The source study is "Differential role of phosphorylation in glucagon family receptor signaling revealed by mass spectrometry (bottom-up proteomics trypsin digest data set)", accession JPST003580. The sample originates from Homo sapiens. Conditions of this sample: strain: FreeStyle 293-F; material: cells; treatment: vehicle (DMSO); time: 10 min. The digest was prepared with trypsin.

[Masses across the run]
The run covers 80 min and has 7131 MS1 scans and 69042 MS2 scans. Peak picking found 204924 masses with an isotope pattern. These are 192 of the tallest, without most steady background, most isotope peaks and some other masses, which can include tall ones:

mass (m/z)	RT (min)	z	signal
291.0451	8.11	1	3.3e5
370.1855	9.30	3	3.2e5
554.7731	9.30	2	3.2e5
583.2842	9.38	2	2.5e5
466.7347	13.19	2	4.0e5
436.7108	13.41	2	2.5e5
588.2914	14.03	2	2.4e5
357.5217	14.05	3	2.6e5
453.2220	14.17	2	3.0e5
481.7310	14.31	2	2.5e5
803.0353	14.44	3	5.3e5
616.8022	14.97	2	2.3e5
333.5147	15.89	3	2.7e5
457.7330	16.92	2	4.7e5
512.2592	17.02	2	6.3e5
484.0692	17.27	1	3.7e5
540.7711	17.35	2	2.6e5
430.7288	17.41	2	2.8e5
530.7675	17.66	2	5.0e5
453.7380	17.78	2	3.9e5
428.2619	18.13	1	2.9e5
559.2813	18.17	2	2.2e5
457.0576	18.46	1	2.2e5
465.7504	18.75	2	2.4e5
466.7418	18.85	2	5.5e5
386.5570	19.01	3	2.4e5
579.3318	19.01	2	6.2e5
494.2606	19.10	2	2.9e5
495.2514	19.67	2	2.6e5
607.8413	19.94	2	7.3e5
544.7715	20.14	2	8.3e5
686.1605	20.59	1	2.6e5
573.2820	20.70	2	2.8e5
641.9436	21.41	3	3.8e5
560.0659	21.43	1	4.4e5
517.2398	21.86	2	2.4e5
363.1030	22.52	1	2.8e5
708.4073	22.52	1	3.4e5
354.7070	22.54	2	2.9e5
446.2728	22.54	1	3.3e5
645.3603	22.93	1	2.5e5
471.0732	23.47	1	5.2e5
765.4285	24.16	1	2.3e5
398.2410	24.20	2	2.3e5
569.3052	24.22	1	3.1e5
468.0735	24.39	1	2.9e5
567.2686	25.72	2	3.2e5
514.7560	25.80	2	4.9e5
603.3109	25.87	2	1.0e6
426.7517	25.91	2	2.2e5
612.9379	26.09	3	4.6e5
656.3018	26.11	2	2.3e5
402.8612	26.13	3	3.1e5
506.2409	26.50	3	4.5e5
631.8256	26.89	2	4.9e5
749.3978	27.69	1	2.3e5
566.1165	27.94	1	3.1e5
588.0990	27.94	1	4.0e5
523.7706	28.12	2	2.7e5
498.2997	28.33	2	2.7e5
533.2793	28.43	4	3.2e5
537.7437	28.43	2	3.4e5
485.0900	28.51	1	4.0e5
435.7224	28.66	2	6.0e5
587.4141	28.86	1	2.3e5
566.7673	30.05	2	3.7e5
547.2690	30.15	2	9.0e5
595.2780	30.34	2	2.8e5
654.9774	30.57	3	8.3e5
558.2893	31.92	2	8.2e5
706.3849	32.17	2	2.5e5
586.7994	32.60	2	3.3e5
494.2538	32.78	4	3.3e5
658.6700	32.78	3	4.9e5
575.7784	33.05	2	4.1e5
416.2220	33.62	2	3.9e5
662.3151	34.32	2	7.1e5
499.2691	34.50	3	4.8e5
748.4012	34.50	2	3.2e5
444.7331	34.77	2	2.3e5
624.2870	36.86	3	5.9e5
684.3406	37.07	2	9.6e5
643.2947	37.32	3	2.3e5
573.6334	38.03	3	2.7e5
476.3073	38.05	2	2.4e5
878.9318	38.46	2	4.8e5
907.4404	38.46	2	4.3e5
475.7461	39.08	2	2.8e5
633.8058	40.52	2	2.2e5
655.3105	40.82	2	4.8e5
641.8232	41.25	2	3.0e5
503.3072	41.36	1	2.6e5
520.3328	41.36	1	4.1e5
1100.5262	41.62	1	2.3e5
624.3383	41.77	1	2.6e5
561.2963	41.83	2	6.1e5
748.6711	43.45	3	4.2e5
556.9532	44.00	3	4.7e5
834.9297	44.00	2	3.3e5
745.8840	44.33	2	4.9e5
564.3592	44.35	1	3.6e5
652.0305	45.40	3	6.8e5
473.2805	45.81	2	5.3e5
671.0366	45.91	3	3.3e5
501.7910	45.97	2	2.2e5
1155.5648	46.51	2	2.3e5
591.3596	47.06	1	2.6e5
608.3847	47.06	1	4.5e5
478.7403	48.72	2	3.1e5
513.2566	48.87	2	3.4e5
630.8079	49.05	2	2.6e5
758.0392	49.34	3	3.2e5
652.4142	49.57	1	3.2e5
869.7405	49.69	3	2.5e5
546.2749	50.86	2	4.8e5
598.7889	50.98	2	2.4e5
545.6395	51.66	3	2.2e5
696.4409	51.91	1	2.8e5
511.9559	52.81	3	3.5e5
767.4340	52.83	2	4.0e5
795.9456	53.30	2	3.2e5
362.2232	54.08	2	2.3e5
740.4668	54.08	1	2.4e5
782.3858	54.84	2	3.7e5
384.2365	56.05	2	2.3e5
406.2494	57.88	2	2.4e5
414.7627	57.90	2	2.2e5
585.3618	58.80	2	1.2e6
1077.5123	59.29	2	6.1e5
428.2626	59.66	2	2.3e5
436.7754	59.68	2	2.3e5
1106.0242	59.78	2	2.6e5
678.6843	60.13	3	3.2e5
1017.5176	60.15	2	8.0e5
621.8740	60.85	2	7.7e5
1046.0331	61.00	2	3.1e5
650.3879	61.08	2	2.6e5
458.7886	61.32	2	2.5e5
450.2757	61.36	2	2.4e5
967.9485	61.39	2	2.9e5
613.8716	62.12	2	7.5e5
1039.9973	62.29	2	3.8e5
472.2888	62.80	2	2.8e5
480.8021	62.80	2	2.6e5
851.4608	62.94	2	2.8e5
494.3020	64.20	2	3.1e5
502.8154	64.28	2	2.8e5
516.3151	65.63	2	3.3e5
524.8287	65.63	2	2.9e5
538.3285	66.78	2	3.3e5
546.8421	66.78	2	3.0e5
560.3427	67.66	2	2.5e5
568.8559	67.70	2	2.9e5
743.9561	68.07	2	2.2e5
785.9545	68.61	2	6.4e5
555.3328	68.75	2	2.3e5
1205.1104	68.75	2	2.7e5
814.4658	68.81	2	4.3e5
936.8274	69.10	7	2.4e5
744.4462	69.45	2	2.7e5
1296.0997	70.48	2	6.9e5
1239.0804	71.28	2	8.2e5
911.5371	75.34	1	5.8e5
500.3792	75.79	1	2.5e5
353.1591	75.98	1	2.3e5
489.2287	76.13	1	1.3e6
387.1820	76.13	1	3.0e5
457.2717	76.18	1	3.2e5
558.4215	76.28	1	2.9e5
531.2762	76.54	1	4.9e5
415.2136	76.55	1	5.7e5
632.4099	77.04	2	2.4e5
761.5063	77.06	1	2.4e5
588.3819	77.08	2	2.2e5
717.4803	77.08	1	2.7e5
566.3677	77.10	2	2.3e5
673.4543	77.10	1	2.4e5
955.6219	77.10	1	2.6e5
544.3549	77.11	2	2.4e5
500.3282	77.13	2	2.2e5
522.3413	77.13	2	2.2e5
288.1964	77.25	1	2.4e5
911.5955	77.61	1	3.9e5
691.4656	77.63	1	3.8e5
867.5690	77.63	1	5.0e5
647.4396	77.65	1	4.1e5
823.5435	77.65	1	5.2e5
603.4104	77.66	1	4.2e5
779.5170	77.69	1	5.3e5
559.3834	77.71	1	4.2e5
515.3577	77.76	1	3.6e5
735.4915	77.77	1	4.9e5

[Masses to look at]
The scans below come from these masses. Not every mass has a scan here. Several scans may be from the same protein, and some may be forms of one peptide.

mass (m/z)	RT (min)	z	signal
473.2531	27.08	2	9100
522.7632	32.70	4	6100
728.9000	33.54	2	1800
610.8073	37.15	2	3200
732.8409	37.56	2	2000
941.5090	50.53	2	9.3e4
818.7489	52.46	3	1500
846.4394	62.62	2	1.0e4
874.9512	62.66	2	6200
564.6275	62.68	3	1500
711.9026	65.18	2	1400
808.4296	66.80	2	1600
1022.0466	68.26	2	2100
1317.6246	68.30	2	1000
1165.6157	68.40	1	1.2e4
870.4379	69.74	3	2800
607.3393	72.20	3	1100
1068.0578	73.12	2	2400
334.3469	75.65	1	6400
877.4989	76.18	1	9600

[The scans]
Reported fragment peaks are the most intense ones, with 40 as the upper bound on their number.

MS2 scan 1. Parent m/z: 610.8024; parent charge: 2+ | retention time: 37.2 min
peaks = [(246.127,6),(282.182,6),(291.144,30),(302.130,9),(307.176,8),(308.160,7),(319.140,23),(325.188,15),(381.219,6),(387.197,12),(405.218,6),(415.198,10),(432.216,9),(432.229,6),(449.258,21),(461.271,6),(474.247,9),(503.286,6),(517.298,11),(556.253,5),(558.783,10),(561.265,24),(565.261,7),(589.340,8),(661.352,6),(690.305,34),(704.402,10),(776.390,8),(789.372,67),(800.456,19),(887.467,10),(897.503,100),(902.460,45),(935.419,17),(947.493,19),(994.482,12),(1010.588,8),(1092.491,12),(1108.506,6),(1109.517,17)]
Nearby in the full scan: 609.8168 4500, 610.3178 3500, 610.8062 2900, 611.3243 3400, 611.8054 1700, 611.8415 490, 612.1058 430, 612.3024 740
Possible sequences: {"(+57.02)-NFLVEEEQR": 0.70, "other": 0.30}
From: E3 ubiquitin-protein ligase TRIM21 (TRIM21, P19474), if the peptide is right
Ions assigned: 789.372 b6, 902.460 y7, 690.305 y5, 291.144 a2, 561.265 y4, 319.140 b2, 415.198 b3-NH3, 432.216 y3, 432.229 b3

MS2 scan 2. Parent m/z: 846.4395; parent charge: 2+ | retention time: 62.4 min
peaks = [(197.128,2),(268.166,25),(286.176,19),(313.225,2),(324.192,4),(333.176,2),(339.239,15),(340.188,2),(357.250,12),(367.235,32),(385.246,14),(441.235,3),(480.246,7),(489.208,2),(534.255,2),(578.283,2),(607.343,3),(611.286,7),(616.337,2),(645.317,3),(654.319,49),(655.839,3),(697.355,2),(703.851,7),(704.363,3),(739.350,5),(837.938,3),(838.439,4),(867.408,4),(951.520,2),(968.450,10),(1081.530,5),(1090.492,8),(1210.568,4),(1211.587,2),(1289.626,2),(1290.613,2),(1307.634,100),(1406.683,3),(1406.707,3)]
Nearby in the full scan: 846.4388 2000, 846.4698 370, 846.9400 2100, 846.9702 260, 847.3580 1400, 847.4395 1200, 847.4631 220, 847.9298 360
Possible sequences: {"ALTVPELTQQMFDAK": 0.99}
From: Tubulin beta-4B chain (TUBB4B, P68371) (or a close relative)
Ions assigned: 1307.634 y11, 654.319 y11²⁺, 367.235 b4-H2O, 268.166 b3-H2O, 286.176 b3, 385.246 b4, 357.250 a4, 968.450 y8, 480.246 y4, 703.851 y12²⁺, 611.286 y5, 739.350 y6, 1081.530 y9, 838.439 precursor-NH3²⁺ isotope, 867.408 y7, 1210.568 y10, 441.235 int(PELT), 645.317 y11-H2O²⁺, 1406.707 y12, 837.938 precursor-NH3²⁺, 1290.613 y11-NH3, 333.176 y3, 1289.626 y11-H2O, 340.188 int(PEL), 697.355 int(PELTQQ), 197.128 int(VP)

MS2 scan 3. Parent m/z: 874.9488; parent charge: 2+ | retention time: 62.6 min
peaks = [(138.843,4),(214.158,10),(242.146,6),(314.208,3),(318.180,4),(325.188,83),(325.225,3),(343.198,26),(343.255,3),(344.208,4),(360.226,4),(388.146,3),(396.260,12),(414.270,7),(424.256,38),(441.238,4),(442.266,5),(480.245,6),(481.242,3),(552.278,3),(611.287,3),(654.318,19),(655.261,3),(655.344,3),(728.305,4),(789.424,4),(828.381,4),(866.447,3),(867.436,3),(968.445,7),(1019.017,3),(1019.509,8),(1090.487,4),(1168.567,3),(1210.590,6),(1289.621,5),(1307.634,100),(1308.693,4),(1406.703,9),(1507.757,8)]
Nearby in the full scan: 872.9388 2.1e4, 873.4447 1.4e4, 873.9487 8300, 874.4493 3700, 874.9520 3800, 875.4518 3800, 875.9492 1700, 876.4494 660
Compared with scan 2, the neutral mass is about 57.02 Da heavier. The peaks in common include scan 2's y4, y5, y8, y10, y11, y11²⁺ and y12. Shifted by that mass: that scan's b3 to 343.198, b4 to 442.266.
Possible sequences: {"(+57.02)-ALTVPELTQQMFDAK": 0.75, "other": 0.25}
From: Tubulin beta-4B chain (TUBB4B, P68371) (or a close relative), if the peptide is right
Ions assigned: 1307.634 y11, 325.188 b3-H2O, 424.256 b4-H2O, 343.198 b3, 654.318 y11²⁺, 214.158 a2, 1406.703 y12, 1507.757 y13, 414.270 a4, 968.445 y8, 480.245 y4, 1210.590 y10, 242.146 b2, 442.266 b4, 1289.621 y11-H2O, 441.238 int(PELT), 866.447 precursor-NH3²⁺, 611.287 y5, 314.208 int(LTV)

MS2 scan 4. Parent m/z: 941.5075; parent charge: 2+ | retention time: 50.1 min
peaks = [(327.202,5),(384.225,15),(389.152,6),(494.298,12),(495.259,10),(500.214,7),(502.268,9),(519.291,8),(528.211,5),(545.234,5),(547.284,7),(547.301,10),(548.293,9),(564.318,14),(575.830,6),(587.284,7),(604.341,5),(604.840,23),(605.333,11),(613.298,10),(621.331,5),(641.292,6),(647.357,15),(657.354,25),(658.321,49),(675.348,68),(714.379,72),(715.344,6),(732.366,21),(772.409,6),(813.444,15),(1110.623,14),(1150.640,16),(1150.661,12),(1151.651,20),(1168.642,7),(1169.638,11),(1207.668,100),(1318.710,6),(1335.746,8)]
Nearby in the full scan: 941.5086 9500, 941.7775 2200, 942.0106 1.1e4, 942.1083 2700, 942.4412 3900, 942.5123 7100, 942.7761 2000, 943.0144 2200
Possible sequences: no peptide assigned

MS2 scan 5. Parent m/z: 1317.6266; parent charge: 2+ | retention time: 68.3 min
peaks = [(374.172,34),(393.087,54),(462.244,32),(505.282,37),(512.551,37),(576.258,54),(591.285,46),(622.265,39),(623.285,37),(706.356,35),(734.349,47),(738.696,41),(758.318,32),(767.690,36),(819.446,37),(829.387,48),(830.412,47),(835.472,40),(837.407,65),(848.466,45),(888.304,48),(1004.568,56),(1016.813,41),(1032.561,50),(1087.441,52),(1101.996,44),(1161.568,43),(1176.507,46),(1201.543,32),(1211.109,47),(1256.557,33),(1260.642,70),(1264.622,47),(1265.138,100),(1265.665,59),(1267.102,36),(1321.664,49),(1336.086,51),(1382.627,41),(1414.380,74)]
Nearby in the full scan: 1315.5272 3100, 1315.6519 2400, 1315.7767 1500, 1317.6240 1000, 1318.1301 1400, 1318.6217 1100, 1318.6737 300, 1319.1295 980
Possible sequences: {"(+57.02)-GDPFFILPSFQSESSTPSTGGFSGK": 0.35, "other": 0.65}
From: Brefeldin A-inhibited guanine nucleotide-exchange protein 3 (ARFGEF3, Q5TH69), if the peptide is right
Ions assigned: 837.407 y9, 734.349 b6, 706.356 a6

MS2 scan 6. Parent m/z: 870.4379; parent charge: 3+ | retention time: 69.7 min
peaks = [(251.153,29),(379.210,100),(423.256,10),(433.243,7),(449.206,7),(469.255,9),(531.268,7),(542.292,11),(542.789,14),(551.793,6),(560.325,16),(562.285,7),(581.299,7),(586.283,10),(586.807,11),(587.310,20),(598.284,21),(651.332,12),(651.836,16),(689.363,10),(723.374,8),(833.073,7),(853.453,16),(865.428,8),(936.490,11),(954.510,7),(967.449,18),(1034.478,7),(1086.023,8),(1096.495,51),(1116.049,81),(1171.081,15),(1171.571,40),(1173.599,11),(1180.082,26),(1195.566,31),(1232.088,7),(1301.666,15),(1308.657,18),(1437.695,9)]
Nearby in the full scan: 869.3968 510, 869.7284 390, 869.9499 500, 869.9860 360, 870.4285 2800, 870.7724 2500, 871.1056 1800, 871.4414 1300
Possible sequences: {"IHQPYTLTFAELVEDYEHYIK": 0.99}
From: Probable ATP-dependent RNA helicase DDX20 (DDX20, Q9UHI6)
Ions assigned: 379.210 b3, 1116.049 y18²⁺, 1096.495 y8, 1171.571 y19-NH3²⁺, 1195.566 y9, 251.153 b2, 1180.082 y19²⁺, 598.284 y9²⁺, 1308.657 y10, 967.449 y7, 560.325 y4, 651.836 b11²⁺ isotope, 853.453 b7, 1301.666 b11, 1171.081 y19-H2O²⁺, 542.789 b9-H2O²⁺ isotope, 651.332 b11²⁺, 586.807 b10²⁺, 936.490 b8-H2O, 542.292 b9-H2O²⁺, 689.363 y5, 423.256 y3, 1437.695 y11, 723.374 int(PYTLTF), 433.243 int(LTFA), 954.510 b8, 449.206 int(TFAE), 1232.088 b20²⁺

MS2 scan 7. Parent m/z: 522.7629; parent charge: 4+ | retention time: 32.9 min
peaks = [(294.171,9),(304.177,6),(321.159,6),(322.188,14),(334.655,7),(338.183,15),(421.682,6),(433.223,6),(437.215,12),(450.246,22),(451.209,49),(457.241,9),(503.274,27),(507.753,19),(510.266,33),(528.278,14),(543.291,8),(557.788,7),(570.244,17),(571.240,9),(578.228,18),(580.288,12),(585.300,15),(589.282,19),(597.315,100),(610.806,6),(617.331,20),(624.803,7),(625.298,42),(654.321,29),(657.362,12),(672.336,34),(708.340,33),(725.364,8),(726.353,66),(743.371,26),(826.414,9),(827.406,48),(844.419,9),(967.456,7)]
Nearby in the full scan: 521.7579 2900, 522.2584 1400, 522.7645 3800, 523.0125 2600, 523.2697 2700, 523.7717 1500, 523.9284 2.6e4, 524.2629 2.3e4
Possible sequences: {"RHEM(+15.99)PPHIYAITDTAYR picked at isotope +1": 0.90}
From: Myosin-9 (MYH9, P35579)
Ions assigned: 726.353 y6, 451.209 b7²⁺, 625.298 y5, 672.336 b11-H2O²⁺, 510.266 y4, 708.340 y6-H2O, 507.753 b8²⁺, 589.282 b9²⁺, 570.244 b4, 585.300 y10-NH3²⁺, 338.183 y2, 580.288 b9-H2O²⁺, 294.171 b2, 624.803 b10²⁺, 321.159 y2-NH3

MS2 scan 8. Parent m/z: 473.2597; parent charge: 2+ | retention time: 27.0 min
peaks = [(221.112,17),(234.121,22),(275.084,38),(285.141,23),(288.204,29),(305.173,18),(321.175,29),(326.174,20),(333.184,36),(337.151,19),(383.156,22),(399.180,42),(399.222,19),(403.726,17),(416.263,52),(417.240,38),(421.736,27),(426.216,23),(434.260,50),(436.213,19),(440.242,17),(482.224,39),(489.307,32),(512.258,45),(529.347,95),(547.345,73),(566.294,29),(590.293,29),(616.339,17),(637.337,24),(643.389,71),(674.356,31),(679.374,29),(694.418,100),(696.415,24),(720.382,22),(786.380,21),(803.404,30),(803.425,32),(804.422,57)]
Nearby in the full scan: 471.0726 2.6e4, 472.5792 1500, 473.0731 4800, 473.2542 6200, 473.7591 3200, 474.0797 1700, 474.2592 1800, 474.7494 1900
Possible sequences: {"(+57.02)-GHFLLSSK": 0.60, "other": 0.40}
From: E3 ubiquitin-protein ligase TRIM21 (TRIM21, P19474), if the peptide is right
Ions assigned: 694.418 y6, 547.345 y5, 434.260 y4, 512.258 b4, 399.180 b3, 417.240 y4-NH3, 321.175 y3

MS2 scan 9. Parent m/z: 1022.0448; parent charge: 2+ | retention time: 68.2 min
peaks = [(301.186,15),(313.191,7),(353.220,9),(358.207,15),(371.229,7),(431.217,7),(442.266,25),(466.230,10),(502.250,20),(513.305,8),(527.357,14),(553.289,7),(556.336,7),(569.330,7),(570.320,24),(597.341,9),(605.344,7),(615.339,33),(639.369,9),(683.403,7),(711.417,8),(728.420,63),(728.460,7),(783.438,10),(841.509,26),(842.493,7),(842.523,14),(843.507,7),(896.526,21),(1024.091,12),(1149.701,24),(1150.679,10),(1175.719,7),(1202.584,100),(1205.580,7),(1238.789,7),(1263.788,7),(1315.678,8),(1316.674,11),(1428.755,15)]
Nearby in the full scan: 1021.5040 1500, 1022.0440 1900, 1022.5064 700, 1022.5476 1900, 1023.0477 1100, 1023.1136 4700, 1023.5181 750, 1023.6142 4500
Possible sequences: {"ATSELILLPVTGLEC(+57.02)VGDR": 0.60, "other": 0.40}
From: tRNA (34-2'-O)-methyltransferase regulator WDR6 (WDR6, Q9NNW5), if the peptide is right
Ions assigned: 1202.584 y11, 728.420 b7, 615.339 b6, 841.509 b8, 502.250 b5, 1428.755 y13, 1316.674 y12 isotope, 1315.678 y12, 371.229 int(VTGL), 431.217 int(TSEL)

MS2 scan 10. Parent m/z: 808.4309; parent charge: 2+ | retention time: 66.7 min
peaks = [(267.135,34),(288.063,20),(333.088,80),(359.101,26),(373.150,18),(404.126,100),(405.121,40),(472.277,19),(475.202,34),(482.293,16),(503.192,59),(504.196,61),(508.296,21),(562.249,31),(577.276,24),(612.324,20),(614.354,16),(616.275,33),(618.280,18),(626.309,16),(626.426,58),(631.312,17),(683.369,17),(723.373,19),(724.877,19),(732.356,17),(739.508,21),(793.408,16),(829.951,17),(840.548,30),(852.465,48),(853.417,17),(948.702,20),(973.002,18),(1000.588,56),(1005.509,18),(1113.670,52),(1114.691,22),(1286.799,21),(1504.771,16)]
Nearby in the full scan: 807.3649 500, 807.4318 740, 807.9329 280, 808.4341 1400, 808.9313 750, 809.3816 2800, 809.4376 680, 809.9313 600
Possible sequences: {"(+57.02)-C(+57.02)DAVLC(+57.02)TLPLGVLK": 0.75, "other": 0.25}
From: Lysine-specific histone demethylase 1A (KDM1A, O60341), if the peptide is right
Ions assigned: 404.126 b3, 333.088 b2, 503.192 b4, 626.426 y6, 1000.588 y9, 1113.670 y10, 616.275 b5, 840.548 y8, 739.508 y7

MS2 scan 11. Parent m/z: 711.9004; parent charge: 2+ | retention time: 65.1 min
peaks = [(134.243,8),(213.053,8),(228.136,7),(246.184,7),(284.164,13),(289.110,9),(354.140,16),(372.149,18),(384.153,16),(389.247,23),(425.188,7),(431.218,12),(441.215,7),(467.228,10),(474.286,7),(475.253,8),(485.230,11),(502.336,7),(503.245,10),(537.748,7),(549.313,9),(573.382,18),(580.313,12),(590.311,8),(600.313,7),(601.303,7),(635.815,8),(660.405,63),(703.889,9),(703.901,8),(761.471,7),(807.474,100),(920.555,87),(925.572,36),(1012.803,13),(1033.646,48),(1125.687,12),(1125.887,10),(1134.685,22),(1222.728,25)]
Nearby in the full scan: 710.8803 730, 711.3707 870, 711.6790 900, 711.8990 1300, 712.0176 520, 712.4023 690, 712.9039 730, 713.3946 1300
Possible sequences: {"NSSTLLFSALITR": 0.99}
From: tRNA (32-2'-O)-methyltransferase regulator THADA (THADA, Q6YHU6)
Ions assigned: 807.474 y7, 920.555 y8, 660.405 y6, 1033.646 y9, 389.247 y3, 1134.685 y10, 372.149 b4-H2O, 573.382 y5, 485.230 b5-H2O, 503.245 b5, 289.110 b3, 475.253 a5, 502.336 y4

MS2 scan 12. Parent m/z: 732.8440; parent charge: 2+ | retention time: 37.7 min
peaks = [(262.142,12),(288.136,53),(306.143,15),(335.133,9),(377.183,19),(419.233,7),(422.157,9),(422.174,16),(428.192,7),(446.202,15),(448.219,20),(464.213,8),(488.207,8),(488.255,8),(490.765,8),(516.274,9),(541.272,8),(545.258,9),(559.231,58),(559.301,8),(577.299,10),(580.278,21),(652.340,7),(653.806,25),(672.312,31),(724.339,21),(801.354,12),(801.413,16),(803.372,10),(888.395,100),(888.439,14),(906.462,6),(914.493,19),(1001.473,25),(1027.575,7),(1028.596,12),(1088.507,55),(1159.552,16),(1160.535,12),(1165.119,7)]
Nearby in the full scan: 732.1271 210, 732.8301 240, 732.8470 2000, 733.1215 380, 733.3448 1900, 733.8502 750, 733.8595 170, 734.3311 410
Possible sequences: {"TFSQLSELHC(+57.02)DK": 0.75, "TFQSLSELHC(+57.02)DK": 0.25}
From: Hemoglobin subunit delta (HBD, P02042) (or a close relative), if the peptide is right
Ions assigned for the first candidate: 888.395 y7, 559.231 y4, 672.312 y5, 1001.473 y8, 724.339 precursor-NH3²⁺, 422.174 y3, 446.202 b4-H2O, 888.439 b8-H2O, 262.142 y2, 801.354 y6, 577.299 b5, 464.213 b4, 906.462 b8

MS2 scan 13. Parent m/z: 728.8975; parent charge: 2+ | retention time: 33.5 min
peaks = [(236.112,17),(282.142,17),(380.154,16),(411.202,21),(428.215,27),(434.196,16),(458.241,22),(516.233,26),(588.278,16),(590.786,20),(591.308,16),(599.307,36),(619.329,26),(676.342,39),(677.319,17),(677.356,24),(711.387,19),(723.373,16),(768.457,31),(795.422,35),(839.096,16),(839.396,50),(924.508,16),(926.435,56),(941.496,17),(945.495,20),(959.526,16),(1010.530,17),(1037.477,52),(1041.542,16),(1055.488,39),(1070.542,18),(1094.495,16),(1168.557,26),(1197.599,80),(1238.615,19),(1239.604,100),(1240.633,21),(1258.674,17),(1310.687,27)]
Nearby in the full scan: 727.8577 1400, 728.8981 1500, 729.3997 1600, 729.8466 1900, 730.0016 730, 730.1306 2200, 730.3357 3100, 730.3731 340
Possible sequences: {"(+57.02)-AAGFERPSPVQLK": 0.25, "AAGFE(+57.02)RPSPVQLK": 0.10, "other": 0.65}
From: Probable ATP-dependent RNA helicase DDX20 (DDX20, Q9UHI6), if the peptide is right
Ions assigned for the first candidate: 1197.599 b11, 599.307 b11²⁺, 768.457 y7, 428.215 b8-H2O²⁺, 1310.687 b12, 590.786 b11-NH3²⁺

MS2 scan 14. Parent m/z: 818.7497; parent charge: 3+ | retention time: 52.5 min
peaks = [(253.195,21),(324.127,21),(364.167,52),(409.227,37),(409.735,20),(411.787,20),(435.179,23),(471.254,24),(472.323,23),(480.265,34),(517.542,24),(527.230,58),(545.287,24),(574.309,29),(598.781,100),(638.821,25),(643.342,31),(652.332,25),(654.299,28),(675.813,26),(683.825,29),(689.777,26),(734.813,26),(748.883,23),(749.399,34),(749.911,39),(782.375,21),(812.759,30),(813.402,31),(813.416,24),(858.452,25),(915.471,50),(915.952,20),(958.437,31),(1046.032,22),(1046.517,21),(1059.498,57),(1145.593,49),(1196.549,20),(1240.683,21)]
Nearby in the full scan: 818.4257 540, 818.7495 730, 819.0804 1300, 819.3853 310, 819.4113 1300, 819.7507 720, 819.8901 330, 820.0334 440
Possible sequences: not identified

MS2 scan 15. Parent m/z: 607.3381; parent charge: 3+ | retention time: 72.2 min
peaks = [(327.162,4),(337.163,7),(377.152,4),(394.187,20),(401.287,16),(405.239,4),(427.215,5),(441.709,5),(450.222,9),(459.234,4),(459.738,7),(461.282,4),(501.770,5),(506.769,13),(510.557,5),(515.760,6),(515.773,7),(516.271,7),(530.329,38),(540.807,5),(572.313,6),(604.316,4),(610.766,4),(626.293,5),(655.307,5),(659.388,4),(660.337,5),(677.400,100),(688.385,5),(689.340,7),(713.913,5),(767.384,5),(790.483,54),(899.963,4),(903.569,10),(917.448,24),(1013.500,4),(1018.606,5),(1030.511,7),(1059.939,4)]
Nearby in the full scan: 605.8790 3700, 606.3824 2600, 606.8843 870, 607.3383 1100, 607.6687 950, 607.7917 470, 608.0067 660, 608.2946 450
Possible sequences: {"QHQPPTLDLLFELLR": 0.99}
From: Brefeldin A-inhibited guanine nucleotide-exchange protein 3 (ARFGEF3, Q5TH69)
Ions assigned: 677.400 y5, 790.483 y6, 530.329 y4, 917.448 b8, 394.187 b3, 401.287 y3, 506.769 b9-H2O²⁺, 903.569 y7, 450.222 b8-H2O²⁺, 516.271 b9²⁺ isotope, 689.340 b6, 515.773 b9²⁺, 1030.511 b9, 572.313 b10²⁺, 713.913 y12²⁺, 1018.606 y8, 377.152 b3-NH3, 459.234 b8²⁺, 659.388 y5-H2O, 1013.500 b9-NH3

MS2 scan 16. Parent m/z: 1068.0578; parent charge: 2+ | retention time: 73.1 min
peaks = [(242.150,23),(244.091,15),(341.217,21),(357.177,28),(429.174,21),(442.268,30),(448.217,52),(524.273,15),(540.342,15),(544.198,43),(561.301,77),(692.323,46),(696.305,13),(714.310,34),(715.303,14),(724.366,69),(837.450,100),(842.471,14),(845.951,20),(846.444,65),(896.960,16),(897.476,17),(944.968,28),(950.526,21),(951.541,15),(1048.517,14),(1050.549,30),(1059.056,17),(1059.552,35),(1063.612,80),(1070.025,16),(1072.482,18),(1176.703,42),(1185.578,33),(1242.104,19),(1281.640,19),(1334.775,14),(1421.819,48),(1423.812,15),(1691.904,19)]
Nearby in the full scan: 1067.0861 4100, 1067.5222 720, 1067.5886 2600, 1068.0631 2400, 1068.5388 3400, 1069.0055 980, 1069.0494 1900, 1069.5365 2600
Possible sequences: {"DQANDGLSSALLILYLDSAR": 0.99}
From: Extended synaptotagmin-2 (ESYT2, A0FGR8)
Ions assigned: 837.450 y7, 1063.612 y9, 561.301 y5, 724.366 y6, 448.217 y4, 1421.819 y13, 544.198 b5, 1176.703 y10, 1059.552 precursor-NH3²⁺, 714.310 b7, 1185.578 b12, 950.526 y8, 429.174 b4, 1281.640 b13-NH3, 1072.482 b11, 1059.056 precursor-H2O²⁺, 244.091 b2, 1334.775 y12, 696.305 b7-H2O

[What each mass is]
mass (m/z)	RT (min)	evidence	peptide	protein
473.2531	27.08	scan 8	(+57.02)-GHFLLSSK (uncertain)	TRIM21, if the peptide is right
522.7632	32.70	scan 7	RHEM(+15.99)PPHIYAITDTAYR picked at isotope +1	MYH9
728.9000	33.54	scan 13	(+57.02)-AAGFERPSPVQLK (only a guess)	DDX20, if the peptide is right
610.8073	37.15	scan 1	(+57.02)-NFLVEEEQR (uncertain)	TRIM21, if the peptide is right
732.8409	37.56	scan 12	TFSQLSELHC(+57.02)DK (uncertain)	HBD (or a close relative), if the peptide is right
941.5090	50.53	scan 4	unlabelled	-
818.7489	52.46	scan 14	unlabelled	-
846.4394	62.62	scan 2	ALTVPELTQQMFDAK	TUBB4B (or a close relative)
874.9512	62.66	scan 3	(+57.02)-ALTVPELTQQMFDAK (uncertain)	TUBB4B (or a close relative), if the peptide is right
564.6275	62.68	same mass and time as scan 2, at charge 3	ALTVPELTQQMFDAK	TUBB4B (or a close relative)
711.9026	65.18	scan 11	NSSTLLFSALITR	THADA
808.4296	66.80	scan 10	(+57.02)-C(+57.02)DAVLC(+57.02)TLPLGVLK (uncertain)	KDM1A, if the peptide is right
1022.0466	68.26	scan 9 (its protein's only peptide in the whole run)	ATSELILLPVTGLEC(+57.02)VGDR (uncertain)	WDR6, if the peptide is right (rests on one peptide)
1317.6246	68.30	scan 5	(+57.02)-GDPFFILPSFQSESSTPSTGGFSGK (only a guess)	ARFGEF3, if the peptide is right
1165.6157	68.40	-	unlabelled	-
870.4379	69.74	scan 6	IHQPYTLTFAELVEDYEHYIK	DDX20
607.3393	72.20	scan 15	QHQPPTLDLLFELLR	ARFGEF3
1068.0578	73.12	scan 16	DQANDGLSSALLILYLDSAR	ESYT2
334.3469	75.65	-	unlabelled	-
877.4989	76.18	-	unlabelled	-